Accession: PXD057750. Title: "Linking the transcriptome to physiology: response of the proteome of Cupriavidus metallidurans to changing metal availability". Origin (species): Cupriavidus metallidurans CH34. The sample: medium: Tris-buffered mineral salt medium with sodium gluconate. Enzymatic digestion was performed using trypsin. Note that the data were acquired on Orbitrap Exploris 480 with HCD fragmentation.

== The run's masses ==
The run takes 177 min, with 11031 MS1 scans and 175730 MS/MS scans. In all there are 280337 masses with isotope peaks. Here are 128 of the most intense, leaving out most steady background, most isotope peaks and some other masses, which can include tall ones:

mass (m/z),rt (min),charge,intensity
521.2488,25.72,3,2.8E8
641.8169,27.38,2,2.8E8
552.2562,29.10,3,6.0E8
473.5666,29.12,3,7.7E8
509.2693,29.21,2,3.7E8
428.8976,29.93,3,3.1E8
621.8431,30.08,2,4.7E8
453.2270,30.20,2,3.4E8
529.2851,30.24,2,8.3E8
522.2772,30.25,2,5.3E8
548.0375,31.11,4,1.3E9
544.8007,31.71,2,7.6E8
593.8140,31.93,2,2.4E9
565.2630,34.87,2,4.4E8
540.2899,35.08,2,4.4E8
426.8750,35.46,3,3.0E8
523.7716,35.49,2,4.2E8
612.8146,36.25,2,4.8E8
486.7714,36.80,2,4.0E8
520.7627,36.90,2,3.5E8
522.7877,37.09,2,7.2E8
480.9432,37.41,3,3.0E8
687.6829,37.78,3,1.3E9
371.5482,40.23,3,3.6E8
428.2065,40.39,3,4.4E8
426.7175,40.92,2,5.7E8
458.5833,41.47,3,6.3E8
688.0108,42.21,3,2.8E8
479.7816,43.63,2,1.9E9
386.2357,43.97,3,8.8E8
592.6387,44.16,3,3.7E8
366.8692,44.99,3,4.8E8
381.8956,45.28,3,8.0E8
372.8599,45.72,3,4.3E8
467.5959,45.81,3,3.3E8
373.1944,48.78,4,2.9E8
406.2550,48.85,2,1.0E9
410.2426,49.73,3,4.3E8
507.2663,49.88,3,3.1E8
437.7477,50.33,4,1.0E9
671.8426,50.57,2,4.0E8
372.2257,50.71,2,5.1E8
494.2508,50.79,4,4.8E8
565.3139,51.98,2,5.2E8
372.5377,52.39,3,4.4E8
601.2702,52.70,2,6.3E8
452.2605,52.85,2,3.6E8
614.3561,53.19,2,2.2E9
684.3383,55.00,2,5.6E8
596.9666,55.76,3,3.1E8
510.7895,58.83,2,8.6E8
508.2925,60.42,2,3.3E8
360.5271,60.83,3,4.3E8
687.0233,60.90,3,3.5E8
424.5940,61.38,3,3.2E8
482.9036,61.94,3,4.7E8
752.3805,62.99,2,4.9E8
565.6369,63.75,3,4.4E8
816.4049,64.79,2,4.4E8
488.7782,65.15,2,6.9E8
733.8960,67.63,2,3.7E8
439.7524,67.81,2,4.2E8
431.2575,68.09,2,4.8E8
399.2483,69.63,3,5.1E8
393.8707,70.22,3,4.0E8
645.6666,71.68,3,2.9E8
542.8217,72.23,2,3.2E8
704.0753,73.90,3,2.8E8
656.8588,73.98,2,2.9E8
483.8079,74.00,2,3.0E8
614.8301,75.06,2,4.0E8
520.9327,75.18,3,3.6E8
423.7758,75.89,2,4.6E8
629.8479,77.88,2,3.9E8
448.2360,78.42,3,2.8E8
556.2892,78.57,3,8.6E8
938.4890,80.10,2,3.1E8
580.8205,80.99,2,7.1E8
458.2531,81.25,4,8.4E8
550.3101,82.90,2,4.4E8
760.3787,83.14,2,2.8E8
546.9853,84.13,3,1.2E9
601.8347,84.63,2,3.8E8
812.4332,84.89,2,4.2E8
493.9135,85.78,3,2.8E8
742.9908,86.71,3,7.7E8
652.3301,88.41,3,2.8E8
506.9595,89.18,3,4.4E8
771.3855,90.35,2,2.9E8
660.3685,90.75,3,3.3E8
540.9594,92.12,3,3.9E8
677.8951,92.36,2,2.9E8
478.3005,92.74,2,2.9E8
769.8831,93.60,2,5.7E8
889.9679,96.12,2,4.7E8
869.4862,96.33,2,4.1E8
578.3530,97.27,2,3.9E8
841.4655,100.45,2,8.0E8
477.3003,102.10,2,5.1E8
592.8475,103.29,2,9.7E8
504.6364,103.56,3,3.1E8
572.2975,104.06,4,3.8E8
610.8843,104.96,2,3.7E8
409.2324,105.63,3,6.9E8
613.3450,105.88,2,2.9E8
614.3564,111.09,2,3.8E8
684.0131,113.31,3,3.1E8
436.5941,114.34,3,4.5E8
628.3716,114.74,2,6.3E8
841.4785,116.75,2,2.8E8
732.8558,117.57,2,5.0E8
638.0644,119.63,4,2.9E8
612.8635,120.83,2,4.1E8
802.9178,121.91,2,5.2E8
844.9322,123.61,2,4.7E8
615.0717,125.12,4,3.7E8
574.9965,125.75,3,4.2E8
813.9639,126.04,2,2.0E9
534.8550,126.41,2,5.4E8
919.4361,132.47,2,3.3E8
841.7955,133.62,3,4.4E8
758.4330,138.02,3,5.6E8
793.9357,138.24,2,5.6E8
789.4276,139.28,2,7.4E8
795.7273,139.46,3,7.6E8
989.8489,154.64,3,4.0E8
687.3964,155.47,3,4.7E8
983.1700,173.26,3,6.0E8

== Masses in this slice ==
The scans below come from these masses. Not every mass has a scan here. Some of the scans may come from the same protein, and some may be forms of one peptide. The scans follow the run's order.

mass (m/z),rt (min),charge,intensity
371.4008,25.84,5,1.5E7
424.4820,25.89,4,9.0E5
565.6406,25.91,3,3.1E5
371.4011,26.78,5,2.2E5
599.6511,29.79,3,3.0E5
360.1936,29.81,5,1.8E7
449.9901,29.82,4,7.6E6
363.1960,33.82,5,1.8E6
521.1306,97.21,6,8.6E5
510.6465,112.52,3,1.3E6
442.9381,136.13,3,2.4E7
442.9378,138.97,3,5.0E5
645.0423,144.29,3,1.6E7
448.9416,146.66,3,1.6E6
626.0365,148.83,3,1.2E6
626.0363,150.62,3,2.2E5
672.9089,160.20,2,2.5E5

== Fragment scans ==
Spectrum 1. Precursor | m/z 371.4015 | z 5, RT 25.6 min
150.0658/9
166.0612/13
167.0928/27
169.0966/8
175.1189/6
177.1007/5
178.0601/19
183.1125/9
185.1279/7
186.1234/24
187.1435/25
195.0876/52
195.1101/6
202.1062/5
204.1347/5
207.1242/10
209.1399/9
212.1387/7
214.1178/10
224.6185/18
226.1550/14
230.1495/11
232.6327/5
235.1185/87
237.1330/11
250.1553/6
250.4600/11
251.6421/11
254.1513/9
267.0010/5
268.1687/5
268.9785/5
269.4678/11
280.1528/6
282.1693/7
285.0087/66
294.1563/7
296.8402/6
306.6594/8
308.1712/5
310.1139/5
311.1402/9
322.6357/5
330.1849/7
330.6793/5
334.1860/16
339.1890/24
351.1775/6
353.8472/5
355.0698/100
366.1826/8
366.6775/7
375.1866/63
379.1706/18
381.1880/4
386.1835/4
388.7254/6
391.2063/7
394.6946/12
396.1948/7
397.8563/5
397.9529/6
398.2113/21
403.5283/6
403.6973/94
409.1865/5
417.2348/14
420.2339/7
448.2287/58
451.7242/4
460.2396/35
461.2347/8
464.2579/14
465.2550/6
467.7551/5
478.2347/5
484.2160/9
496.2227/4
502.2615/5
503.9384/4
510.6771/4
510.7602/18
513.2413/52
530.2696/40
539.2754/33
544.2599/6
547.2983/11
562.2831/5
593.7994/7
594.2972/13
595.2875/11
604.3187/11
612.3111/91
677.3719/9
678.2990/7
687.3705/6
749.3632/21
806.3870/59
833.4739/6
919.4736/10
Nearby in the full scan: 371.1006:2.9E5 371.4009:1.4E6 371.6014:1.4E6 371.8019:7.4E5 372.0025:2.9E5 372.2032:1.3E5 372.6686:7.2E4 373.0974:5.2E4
Top candidate: TKPHVNVGTIGHVDH[+57.0215]GK
ID confidence: 0.70
Next best: anything else, probability 0.30
From: Elongation factor Tu (tuf1, Q1LI13), if the peptide is right
Fragment matches:
403.6973: y7^2+
612.3111: y5
235.1185: internal PH
375.1866: y6^2+
806.3870: y7
448.2287: internal PHVN
195.0876: internal GH
513.2413: y4
530.2696: y10-H2O^2+
460.2396: y8^2+
539.2754: y10^2+
167.0928: internal GH-CO
339.1890: b6^2+
186.1234: y2-H2O
398.2113: y3
749.3632: y6
510.7602: y9^2+
334.1860: internal PHV
226.1550: internal KP
417.2348: b8^2+
464.2579: b4
594.2972: y5-H2O
394.6946: y7-H2O^2+
604.3187: internal PHVNVG
250.4600: y6^3+
547.2983: internal PHVNV
230.1495: b2
595.2875: y5-NH3
269.4678: y7^3+
237.1330: internal HV
207.1242: internal PH-CO
214.1178: internal VN
919.4736: y8
677.3719: b6
209.1399: internal HV-CO
366.1826: y6-H2O^2+
306.6594: y5^2+
212.1387: b2-H2O
294.1563: internal GHV
282.1693: b5^2+
330.1849: b6-H2O^2+
366.6775: y6-NH3^2+
351.1775: internal HVN
833.4739: b8
388.7254: b7^2+
330.6793: b6-NH3^2+
204.1347: y2
310.1139: internal DH[+57.0215]
467.7551: b9^2+
308.1712: internal IGH
232.6327: b4^2+
451.7242: y8-NH3^2+
496.2227: y4-NH3
381.1880: y3-NH3

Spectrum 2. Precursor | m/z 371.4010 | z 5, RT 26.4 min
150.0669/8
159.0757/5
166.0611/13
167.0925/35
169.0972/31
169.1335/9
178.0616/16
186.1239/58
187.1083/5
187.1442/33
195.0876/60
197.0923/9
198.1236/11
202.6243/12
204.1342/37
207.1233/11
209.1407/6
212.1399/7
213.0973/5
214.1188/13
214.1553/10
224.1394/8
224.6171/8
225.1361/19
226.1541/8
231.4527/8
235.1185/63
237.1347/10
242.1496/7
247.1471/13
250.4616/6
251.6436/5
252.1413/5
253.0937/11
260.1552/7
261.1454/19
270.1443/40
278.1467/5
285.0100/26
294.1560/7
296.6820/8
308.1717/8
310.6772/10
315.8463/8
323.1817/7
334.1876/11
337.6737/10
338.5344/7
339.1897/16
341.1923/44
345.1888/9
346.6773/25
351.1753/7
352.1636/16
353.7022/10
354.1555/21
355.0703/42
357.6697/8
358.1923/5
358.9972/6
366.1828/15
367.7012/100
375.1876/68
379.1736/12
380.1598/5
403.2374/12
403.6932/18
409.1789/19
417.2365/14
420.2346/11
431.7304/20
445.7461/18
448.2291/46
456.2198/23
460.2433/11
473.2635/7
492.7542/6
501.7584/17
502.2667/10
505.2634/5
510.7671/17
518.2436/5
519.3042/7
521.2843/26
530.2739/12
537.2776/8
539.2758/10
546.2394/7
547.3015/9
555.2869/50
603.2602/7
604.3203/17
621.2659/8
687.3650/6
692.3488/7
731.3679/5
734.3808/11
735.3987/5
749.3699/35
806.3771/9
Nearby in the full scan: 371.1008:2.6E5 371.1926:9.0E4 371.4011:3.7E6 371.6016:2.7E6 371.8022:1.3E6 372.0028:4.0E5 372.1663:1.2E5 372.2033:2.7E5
Top candidate: TK[+57.0215]PHVNVGTIGHVDHGK
ID confidence: 0.35
Next best: [+57.0215]-TKPHVNVGTIGHVDHGK, probability 0.30; TKPH[+57.0215]VNVGTIGHVDHGK, probability 0.25
These differ only in where the modification sits.
From: Elongation factor Tu (tuf1, Q1LI13)
Fragment matches (best match):
367.7012: b6^2+
375.1876: y7^2+
186.1239: y2-H2O
555.2869: y5
448.2291: internal PHVN
341.1923: y3
270.1443: b2-NH3
204.1342: y2
749.3699: y7
521.2843: b4
346.6773: y6^2+
456.2198: y4
431.7304: y8^2+
261.1454: b4^2+
445.7461: b8^2+
604.3203: internal PHVNVG
501.7584: y10-H2O^2+
510.7671: y10^2+
352.1636: internal HVD
366.1828: y7-H2O^2+
417.2365: b7^2+
334.1876: internal PHV
420.2346: internal K[+57.0215]PH
310.6772: b5^2+
337.6737: y6-H2O^2+
547.3015: internal PHVNV
231.4527: y6^3+
537.2776: y5-H2O
308.1717: internal IGH
294.1560: internal GHV
323.1817: y3-H2O
351.1753: internal HVN
519.3042: internal K[+57.0215]PHV
692.3488: y6
250.4616: y7^3+
278.1467: y5^2+
252.1413: b4-H2O^2+
187.1083: y2-NH3

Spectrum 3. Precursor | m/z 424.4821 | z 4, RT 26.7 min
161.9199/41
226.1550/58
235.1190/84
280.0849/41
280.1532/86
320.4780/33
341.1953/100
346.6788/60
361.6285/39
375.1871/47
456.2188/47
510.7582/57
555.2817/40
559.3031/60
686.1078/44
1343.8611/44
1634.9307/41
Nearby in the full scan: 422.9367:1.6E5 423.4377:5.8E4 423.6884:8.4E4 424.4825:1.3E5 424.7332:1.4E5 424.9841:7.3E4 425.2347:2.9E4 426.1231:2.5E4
Top candidate: KPHVNVGTIGHVDHGK
ID confidence: 0.90
Next best: none in contention
From: Elongation factor Tu (tuf1, Q1LI13)
Fragment matches:
341.1953: y3
280.1532: b5-NH3^2+
235.1190: internal PH
559.3031: b5-NH3
346.6788: y6^2+
226.1550: b2
510.7582: y10^2+
456.2188: y4
375.1871: y7^2+
555.2817: y5

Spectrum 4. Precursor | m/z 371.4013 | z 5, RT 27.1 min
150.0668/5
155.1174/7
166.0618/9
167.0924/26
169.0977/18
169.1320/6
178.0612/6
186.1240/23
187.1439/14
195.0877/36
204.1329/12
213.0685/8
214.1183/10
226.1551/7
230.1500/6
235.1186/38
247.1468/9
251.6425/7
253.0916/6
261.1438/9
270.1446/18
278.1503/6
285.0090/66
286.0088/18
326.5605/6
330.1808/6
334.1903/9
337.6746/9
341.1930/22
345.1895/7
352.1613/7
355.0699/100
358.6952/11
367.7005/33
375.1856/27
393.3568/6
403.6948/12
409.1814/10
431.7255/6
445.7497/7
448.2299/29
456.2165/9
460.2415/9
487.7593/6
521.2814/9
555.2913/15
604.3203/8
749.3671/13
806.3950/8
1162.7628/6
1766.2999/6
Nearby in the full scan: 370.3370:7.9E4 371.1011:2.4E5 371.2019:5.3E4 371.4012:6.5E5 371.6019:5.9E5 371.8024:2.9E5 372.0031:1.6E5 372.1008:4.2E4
Top candidate: TK[+57.0215]PHVNVGTIGHVDHGK
ID confidence: 0.35
Next best: TKPH[+57.0215]VNVGTIGHVDHGK, probability 0.30; [+57.0215]-TKPHVNVGTIGHVDHGK, probability 0.10; anything else, probability 0.25
These differ only in where the modification sits.
From: Elongation factor Tu (tuf1, Q1LI13), if the peptide is right
Fragment matches (best match):
367.7005: b6^2+
448.2299: internal PHVN
375.1856: y7^2+
186.1240: y2-H2O
341.1930: y3
270.1446: b2-NH3
555.2913: y5
749.3671: y7
204.1329: y2
358.6952: b6-H2O^2+
409.1814: internal GHVD
261.1438: b4^2+
337.6746: y6-H2O^2+
521.2814: b4
456.2165: y4
604.3203: internal PHVNVG
445.7497: b8^2+
352.1613: internal HVD
278.1503: y5^2+
487.7593: b9-NH3^2+
431.7255: y8^2+

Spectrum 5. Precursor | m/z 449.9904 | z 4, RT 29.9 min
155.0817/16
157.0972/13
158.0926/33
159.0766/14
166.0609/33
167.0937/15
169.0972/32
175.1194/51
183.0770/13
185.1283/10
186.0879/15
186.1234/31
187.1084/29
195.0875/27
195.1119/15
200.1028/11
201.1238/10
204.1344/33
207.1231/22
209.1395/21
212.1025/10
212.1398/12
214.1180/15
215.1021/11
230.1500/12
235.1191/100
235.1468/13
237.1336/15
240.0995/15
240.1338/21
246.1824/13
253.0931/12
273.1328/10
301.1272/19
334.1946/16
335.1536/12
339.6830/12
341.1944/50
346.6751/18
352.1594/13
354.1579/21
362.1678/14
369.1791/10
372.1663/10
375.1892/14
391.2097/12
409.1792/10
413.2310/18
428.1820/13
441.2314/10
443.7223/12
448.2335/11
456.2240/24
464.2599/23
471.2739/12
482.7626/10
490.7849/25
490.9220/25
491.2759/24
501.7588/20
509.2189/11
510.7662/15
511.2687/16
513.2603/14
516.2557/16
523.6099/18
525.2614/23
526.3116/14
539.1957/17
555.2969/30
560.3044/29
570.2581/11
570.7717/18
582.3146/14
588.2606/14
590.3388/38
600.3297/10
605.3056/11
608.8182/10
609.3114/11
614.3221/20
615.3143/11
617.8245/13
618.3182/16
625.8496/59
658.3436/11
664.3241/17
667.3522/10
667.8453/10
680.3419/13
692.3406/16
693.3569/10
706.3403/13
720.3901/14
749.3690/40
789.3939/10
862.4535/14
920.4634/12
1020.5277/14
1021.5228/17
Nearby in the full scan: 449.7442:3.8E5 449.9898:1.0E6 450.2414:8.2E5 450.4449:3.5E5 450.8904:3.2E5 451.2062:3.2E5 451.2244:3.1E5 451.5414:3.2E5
Compared with scan 3, the neutral mass is about 102.03 Da heavier. Shared peaks include that scan's y3, y4, y6^2+, y7^2+ and y10^2+.
Top candidate: TKPHVN[+0.9840]VGTIGHVDHGK
ID confidence: 0.98
Next best: none in contention
From: Elongation factor Tu (tuf1, Q1LI13)
Fragment matches:
341.1944: y3
749.3690: y7
204.1344: y2
186.1234: y2-H2O
555.2969: y5
560.3044: y11^2+
187.1084: y2-NH3
490.9220: y14^3+
456.2240: y4
464.2599: b4
501.7588: y10-H2O^2+
346.6751: y6^2+
1021.5228: y10 isotope
692.3406: y6
511.2687: y10^2+ isotope
510.7662: y10^2+
862.4535: y8
1020.5277: y10
375.1892: y7^2+
617.8245: y12^2+
230.1500: b2
339.6830: b6^2+
212.1398: b2-H2O
658.3436: y13-H2O^2+
605.3056: internal PHVN[+0.9840]VG
608.8182: y12-H2O^2+
667.3522: y13^2+

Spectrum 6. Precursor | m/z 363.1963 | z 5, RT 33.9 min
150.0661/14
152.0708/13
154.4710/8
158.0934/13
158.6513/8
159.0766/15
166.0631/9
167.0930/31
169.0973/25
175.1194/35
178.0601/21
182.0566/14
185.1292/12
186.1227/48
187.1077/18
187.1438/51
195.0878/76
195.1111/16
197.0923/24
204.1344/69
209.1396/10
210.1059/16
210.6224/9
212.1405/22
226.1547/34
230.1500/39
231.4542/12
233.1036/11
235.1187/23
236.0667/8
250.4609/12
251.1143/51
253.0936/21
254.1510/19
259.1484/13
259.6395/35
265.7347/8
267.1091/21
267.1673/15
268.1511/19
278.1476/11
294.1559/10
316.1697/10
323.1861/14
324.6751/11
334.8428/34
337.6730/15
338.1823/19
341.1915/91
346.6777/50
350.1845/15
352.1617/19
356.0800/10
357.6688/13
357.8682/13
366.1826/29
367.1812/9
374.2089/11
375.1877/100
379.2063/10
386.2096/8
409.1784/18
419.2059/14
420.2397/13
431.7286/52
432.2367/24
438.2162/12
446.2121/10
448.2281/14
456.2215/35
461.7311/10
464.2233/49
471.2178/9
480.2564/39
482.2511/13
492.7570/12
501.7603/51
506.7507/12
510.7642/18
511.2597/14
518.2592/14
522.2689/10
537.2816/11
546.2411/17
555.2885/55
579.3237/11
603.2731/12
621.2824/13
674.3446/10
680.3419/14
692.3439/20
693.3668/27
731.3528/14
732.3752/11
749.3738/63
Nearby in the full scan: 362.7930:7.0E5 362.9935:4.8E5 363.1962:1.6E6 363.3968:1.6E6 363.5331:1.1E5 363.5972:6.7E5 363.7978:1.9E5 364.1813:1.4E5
Top candidate: TKPH[+15.9949]VNVGTIGHVDHGK
ID confidence: 0.50
Next best: TKP[+15.9949]HVNVGTIGHVDHGK, probability 0.25; anything else, probability 0.25
These differ only in where the modification sits.
From: Elongation factor Tu (tuf1, Q1LI13), if the peptide is right
Fragment matches (best match):
375.1877: y7^2+
341.1915: y3
195.0878: internal GH
204.1344: y2
749.3738: y7
555.2885: y5
431.7286: y8^2+
501.7603: y10-H2O^2+
251.1143: internal PH[+15.9949]
346.6777: y6^2+
464.2233: internal PH[+15.9949]VN
186.1227: y2-H2O
480.2564: b4
230.1500: b2
456.2215: y4
226.1547: internal KP
167.0930: internal GH-CO
366.1826: y7-H2O^2+
693.3668: b6
212.1405: b2-H2O
253.0936: internal DH
692.3439: y6
338.1823: b6-H2O^2+
352.1617: internal HVD
187.1077: y2-NH3
510.7642: y10^2+
159.0766: internal GT
350.1845: internal PH[+15.9949]V
337.6730: y6-H2O^2+
731.3528: y7-H2O
482.2511: y9^2+
231.4542: y6^3+
250.4609: y7^3+
374.2089: b11^3+
579.3237: b5
278.1476: y5^2+
537.2816: y5-H2O
294.1559: internal GHV
379.2063: internal KPH[+15.9949]
674.3446: y6-H2O

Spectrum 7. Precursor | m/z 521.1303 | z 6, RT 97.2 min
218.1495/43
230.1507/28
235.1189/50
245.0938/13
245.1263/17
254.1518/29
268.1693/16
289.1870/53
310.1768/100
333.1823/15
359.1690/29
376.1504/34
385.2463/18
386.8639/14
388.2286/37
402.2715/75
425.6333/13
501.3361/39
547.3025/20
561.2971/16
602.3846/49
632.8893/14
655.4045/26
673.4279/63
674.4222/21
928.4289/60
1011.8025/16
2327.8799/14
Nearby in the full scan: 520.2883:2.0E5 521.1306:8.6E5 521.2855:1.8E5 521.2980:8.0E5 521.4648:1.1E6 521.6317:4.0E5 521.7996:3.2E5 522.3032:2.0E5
Top candidate: TKPHVNVGTIGHVDHGKTTLTAAIATVLAAK
ID confidence: 0.60
Next best: anything else, probability 0.40
From: Elongation factor Tu (tuf1, Q1LI13), if the peptide is right
Fragment matches:
310.1768: b3-NH3
402.2715: y4
673.4279: y7
289.1870: y3
235.1189: internal PH
602.3846: y6
218.1495: y2
501.3361: y5
230.1507: b2
655.4045: y7-H2O
547.3025: internal PHVNV
385.2463: y4-NH3

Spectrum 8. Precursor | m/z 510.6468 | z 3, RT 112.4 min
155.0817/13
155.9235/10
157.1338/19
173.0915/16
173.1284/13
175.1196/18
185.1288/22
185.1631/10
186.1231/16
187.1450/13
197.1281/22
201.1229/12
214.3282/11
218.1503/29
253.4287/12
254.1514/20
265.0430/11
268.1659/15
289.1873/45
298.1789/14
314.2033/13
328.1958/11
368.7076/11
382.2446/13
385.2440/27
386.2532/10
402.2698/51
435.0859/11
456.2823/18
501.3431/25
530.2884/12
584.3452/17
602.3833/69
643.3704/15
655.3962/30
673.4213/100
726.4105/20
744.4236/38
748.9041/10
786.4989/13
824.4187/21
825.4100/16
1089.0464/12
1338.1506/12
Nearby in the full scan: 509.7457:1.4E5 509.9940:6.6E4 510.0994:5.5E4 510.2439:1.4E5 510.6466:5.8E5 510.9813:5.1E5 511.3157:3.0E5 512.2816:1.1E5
Top candidate: GKTTLTAAIATVLAAK
ID confidence: 0.99
Next best: none in contention
From: Elongation factor Tu (tuf1, Q1LI13)
Fragment matches:
673.4213: y7
602.3833: y6
402.2698: y4
289.1873: y3
744.4236: b8
218.1503: y2
385.2440: y4-NH3
501.3431: y5
185.1288: internal AI
726.4105: b8-H2O
157.1338: internal AI-CO
456.2823: y10-NH3^2+
584.3452: b6-H2O
173.0915: internal TA
186.1231: b2
155.0817: internal TA-H2O
786.4989: y8
201.1229: y2-NH3
328.1958: b7-H2O^2+

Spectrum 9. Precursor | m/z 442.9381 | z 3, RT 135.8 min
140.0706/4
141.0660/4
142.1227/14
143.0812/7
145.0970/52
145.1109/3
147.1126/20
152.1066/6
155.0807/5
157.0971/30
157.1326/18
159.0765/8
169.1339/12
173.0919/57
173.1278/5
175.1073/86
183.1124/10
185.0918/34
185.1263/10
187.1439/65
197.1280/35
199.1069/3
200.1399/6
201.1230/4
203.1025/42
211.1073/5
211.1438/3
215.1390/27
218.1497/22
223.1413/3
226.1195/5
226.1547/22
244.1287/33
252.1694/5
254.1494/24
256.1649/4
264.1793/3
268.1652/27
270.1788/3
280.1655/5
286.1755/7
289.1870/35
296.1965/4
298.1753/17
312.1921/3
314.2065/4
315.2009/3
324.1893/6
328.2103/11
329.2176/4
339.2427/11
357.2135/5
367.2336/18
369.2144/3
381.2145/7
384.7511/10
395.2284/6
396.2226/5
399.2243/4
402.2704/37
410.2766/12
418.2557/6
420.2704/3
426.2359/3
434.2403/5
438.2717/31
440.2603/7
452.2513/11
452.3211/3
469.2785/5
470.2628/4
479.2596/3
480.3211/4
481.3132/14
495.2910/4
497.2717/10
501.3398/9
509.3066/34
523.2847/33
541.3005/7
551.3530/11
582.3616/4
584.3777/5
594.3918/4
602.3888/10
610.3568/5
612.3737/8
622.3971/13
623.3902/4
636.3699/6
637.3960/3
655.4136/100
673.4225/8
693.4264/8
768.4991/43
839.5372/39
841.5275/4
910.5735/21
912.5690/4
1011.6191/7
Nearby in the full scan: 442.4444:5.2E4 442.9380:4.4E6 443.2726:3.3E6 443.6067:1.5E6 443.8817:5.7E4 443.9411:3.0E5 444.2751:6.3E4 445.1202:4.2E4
Top candidate: no peptide assigned

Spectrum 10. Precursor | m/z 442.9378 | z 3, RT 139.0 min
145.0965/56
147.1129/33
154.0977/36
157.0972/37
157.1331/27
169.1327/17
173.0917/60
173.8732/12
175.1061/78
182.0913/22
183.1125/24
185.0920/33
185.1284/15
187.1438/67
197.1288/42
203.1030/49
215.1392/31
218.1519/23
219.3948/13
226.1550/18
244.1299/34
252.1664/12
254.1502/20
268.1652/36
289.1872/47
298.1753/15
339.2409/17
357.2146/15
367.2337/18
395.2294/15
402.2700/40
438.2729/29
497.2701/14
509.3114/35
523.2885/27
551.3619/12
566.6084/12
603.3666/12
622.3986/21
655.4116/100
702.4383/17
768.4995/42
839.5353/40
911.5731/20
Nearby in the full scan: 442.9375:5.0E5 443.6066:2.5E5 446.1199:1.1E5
Compared with scan 8, this peptide measures about 203.13 Da lighter. Recurring here: that scan's y2, y3 and y4.
Top candidate: TTLTAAIAT[-18.0106]VLAAK
ID confidence: 0.85
Next best: anything else, probability 0.15
From: Elongation factor Tu (tuf1, Q1LI13)
Fragment matches:
655.4116: y7
175.1061: a2
187.1438: internal TL-CO
173.0917: internal TA
145.0965: y3^2+
203.1030: b2
289.1872: y3
768.4995: y8
197.1288: internal TL-H2O
839.5353: y9
402.2700: y4
268.1652: internal IAT[-18.0106]
244.1299: internal TAA
185.0920: b2-H2O
147.1129: y1
215.1392: internal TL
157.1331: internal AI-CO
183.1125: internal T[-18.0106]V
218.1519: y2
254.1502: internal AT[-18.0106]V
367.2337: internal IAT[-18.0106]V
357.2146: internal LTAA
298.1753: b3-H2O
185.1284: internal AI

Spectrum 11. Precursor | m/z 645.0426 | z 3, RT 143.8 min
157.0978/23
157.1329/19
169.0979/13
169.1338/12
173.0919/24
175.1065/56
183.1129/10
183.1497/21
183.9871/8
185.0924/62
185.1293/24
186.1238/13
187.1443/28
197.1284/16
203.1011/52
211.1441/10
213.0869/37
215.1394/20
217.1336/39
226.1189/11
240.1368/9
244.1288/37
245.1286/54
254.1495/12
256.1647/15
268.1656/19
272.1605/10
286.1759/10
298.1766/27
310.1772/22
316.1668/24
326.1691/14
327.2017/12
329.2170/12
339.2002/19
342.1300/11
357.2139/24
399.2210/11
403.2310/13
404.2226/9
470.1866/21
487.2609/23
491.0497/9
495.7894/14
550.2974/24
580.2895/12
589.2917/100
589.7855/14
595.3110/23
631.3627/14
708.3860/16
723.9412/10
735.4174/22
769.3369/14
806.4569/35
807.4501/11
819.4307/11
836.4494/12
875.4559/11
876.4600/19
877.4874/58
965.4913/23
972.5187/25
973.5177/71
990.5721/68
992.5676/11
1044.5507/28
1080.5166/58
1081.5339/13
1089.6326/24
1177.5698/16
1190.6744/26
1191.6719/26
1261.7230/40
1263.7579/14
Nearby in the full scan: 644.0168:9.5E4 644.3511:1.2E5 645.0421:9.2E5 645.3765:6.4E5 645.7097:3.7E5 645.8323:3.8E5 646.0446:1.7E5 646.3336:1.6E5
Top candidate: TTLTAAIATVLAAK[+57.0215]FGGAAK
ID confidence: 0.90
Next best: none in contention
From: Elongation factor Tu (tuf1, Q1LI13)
Fragment matches:
990.5721: y10
185.0924: b2-H2O
877.4874: y9
175.1065: a2
203.1011: b2
1261.7230: y13
244.1288: internal TAA
806.4569: y8
298.1766: b3-H2O
1191.6719: y12 isotope
1190.6744: y12
550.2974: y6
1089.6326: y11
357.2139: internal LTAA
735.4174: y7
268.1656: internal LTA-H2O
256.1647: internal AAI
631.3627: y13^2+
495.7894: y10^2+
403.2310: y5
327.2017: internal AAIA
399.2210: b4-H2O
226.1189: internal TAA-H2O
286.1759: internal LTA
272.1605: y3-NH3

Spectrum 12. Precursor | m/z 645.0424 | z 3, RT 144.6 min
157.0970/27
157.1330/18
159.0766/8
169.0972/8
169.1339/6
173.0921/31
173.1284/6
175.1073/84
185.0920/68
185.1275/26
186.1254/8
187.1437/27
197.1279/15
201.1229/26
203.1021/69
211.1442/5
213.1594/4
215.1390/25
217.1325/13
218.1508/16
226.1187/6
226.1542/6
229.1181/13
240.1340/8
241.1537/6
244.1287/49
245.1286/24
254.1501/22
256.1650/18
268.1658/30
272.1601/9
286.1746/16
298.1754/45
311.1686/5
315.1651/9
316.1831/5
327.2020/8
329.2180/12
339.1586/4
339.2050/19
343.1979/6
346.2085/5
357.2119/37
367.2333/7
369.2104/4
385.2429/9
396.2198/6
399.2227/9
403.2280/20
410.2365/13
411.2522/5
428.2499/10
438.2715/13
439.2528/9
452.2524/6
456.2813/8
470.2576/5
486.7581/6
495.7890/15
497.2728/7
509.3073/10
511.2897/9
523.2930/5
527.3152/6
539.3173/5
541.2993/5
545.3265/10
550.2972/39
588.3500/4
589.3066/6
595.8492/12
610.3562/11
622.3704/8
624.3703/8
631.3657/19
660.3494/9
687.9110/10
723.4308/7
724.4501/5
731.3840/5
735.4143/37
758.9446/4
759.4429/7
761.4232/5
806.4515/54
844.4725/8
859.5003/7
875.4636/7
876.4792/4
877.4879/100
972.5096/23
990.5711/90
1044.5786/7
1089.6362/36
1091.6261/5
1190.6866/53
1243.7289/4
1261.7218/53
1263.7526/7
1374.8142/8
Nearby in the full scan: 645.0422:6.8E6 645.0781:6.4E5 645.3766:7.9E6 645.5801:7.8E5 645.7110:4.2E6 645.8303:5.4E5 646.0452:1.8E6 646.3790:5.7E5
The same precursor as scan 11. The peaks in common include scan 11's y8, y9, y10, y10^2+, y11, y12, y13 and y13^2+.
Top candidate: TTLTAAIATVLAAK[+57.0215]FGGAAK
ID confidence: 0.90
Next best: none in contention
From: Elongation factor Tu (tuf1, Q1LI13)
Fragment matches:
877.4879: y9
990.5711: y10
175.1073: a2
203.1021: b2
185.0920: b2-H2O
806.4515: y8
1261.7218: y13
1190.6866: y12
244.1287: internal TAA
298.1754: b3-H2O
550.2972: y6
735.4143: y7
357.2119: internal LTAA
1089.6362: y11
173.0921: internal TA
268.1658: internal LTA-H2O
187.1437: internal TL-CO
201.1229: y2-NH3
185.1275: internal AI
215.1390: internal TL
403.2280: y5
631.3657: y13^2+
256.1650: internal AAI
157.1330: internal AI-CO
286.1746: internal LTA
218.1508: y2
495.7890: y10^2+
197.1279: internal TL-H2O
595.8492: y12^2+
545.3265: y11^2+
687.9110: y14^2+
385.2429: internal IATV
439.2528: y9^2+
272.1601: y3-NH3
399.2227: b4-H2O
844.4725: b9
1374.8142: y14
327.2020: internal AAIA
759.4429: y16^2+ isotope
723.4308: y15^2+
226.1187: internal TAA-H2O
470.2576: b5-H2O
346.2085: y4
316.1831: b3
541.2993: b6-H2O
758.9446: y16^2+
213.1594: internal VL
1243.7289: y13-H2O

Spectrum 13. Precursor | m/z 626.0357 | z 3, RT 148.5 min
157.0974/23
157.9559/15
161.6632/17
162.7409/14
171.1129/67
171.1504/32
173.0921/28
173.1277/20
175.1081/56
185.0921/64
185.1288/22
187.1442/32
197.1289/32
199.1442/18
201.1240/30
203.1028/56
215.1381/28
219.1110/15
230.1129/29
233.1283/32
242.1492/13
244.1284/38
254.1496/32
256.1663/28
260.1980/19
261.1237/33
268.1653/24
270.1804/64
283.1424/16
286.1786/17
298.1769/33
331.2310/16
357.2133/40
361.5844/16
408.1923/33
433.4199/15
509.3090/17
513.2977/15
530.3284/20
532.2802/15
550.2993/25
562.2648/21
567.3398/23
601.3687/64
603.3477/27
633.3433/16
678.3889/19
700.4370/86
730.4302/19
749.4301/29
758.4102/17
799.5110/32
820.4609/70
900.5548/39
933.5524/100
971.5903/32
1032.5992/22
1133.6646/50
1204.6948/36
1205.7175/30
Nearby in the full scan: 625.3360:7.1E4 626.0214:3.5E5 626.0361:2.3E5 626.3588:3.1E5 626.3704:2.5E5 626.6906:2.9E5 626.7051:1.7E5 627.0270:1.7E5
Relative to scan 12, this peptide measures about 57.02 Da lighter. Recurring here: that scan's b2 and y6. Shifted by that mass: that scan's y7 to 678.3889, y8 to 749.4301, y9 to 820.4609, y10 to 933.5524, y12 to 1133.6646.
Top candidate: TTLTAAIATVLAAKFGGAAK
ID confidence: 0.90
Next best: none in contention
From: Elongation factor Tu (tuf1, Q1LI13)
Fragment matches:
933.5524: y10
820.4609: y9
185.0921: b2-H2O
203.1028: b2
175.1081: a2
1133.6646: y12
357.2133: internal LTAA
244.1284: internal TAA
1204.6948: y13
298.1769: b3-H2O
201.1240: y2-NH3
749.4301: y8
256.1663: internal AAI
550.2993: y6
567.3398: y12^2+
730.4302: y16^2+
678.3889: y7
Apparently also in the isolation window: GLVVEPYFATVVAAQALK (3+), giving b2 171.1129, y2 260.1980, b3 270.1804, y3 331.2310, y5 530.3284, y6 601.3687, y7 700.4370, b7 758.4102, y9 900.5548, y10 971.5903

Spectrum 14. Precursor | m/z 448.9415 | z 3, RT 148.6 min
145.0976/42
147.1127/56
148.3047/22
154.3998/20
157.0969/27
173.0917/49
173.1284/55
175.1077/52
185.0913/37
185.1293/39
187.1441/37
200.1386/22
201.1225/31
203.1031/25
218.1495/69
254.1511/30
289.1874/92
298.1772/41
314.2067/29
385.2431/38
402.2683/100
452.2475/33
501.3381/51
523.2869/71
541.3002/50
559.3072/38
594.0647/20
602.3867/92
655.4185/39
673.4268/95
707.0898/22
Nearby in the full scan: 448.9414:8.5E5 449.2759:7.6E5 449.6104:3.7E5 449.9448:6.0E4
Relative to scan 10, this peptide measures about 18.01 Da heavier. Recurring here: that scan's b2, y1, y2, y3, y3^2+ and y4. Shifted by that mass: scan 10's y7 to 673.4268.
Top candidate: TTLTAAIATVLAAK
ID confidence: 0.99
Next best: none in contention
From: Elongation factor Tu (tuf1, Q1LI13)
Fragment matches:
402.2683: y4
673.4268: y7
602.3867: y6
289.1874: y3
218.1495: y2
147.1127: y1
175.1077: a2
501.3381: y5
541.3002: b6-H2O
173.0917: internal TA
145.0976: y3^2+
298.1772: b3-H2O
185.1293: internal AI
655.4185: y7-H2O
559.3072: b6
385.2431: y4-NH3
185.0913: b2-H2O
201.1225: y2-NH3
314.2067: internal TVL
203.1031: b2
200.1386: y2-H2O

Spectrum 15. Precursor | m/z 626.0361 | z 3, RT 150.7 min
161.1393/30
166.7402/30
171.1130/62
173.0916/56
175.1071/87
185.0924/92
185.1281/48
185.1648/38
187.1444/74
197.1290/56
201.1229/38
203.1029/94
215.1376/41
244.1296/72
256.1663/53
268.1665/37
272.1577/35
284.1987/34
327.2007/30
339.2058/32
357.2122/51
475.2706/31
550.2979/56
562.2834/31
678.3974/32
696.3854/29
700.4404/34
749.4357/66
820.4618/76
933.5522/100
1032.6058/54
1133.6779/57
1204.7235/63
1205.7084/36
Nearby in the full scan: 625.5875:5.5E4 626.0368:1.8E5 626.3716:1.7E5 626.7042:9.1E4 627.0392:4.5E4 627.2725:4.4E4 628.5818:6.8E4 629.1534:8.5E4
Same precursor as scan 13, but 2 min later. The peaks in common include that scan's b2, y6, y7, y8, y9, y10 and y12.
Top candidate: TTLTAAIATVLAAKFGGAAK
ID confidence: 0.90
Next best: none in contention
From: Elongation factor Tu (tuf1, Q1LI13)
Fragment matches:
933.5522: y10
203.1029: b2
185.0924: b2-H2O
175.1071: a2
820.4618: y9
187.1444: internal TL-CO
244.1296: internal TAA
749.4357: y8
1204.7235: y13
1133.6779: y12
173.0916: internal TA
197.1290: internal TL-H2O
550.2979: y6
1032.6058: y11
256.1663: internal AAI
357.2122: internal LTAA
185.1281: internal AI
215.1376: internal TL
201.1229: y2-NH3
272.1577: y3-NH3
284.1987: internal VLA
678.3974: y7
327.2007: internal AAIA

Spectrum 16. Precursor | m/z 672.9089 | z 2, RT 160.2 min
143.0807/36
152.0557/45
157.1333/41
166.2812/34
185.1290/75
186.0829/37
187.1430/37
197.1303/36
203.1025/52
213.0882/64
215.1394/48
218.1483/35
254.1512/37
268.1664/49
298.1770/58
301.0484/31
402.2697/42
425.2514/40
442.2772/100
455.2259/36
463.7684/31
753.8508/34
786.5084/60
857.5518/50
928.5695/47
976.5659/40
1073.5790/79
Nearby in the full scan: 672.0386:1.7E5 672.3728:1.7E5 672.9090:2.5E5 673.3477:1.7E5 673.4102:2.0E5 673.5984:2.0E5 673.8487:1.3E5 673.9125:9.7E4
Same neutral mass as scan 14, in a different charge state, but 12 min later. Shared peaks include that scan's b2, y2 and y4.
Top candidate: TTLTAAIATVLAAK
ID confidence: 0.90
Next best: none in contention
From: Elongation factor Tu (tuf1, Q1LI13)
Fragment matches:
786.5084: y8
298.1770: b3-H2O
203.1025: b2
857.5518: y9
928.5695: y10
402.2697: y4
218.1483: y2

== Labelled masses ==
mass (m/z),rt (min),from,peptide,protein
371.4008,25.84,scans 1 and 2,TKPHVNVGTIGHVDH[+57.0215]GK (uncertain),"tuf1, if the peptide is right"
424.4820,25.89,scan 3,KPHVNVGTIGHVDHGK,tuf1
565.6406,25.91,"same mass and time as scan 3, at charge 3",KPHVNVGTIGHVDHGK,tuf1
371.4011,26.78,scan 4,TK[+57.0215]PHVNVGTIGHVDHGK (only a guess),"tuf1, if the peptide is right"
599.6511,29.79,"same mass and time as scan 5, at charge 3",TKPHVN[+0.9840]VGTIGHVDHGK,tuf1
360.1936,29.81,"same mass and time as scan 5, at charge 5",TKPHVN[+0.9840]VGTIGHVDHGK,tuf1
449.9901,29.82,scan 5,TKPHVN[+0.9840]VGTIGHVDHGK,tuf1
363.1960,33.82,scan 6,TKPH[+15.9949]VNVGTIGHVDHGK (only a guess),"tuf1, if the peptide is right"
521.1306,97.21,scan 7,TKPHVNVGTIGHVDHGKTTLTAAIATVLAAK (uncertain),"tuf1, if the peptide is right"
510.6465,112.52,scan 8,GKTTLTAAIATVLAAK,tuf1
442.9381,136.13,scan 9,unlabelled,-
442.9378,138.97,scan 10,TTLTAAIAT[-18.0106]VLAAK,tuf1
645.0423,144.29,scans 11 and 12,TTLTAAIATVLAAK[+57.0215]FGGAAK,tuf1
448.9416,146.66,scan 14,TTLTAAIATVLAAK,tuf1
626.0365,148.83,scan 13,TTLTAAIATVLAAKFGGAAK,tuf1
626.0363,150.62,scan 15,TTLTAAIATVLAAKFGGAAK,tuf1
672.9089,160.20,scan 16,TTLTAAIATVLAAK,tuf1

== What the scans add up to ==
- Scans 2, 3, 5, 8, 10, 11, 12, 13, 14, 15 and 16: 5 peptides of Elongation factor Tu (tuf1, Q1LI13). These scans cover residues 9-45 of its 396 residues. Scans 1, 4, 6 and 7 may belong here too.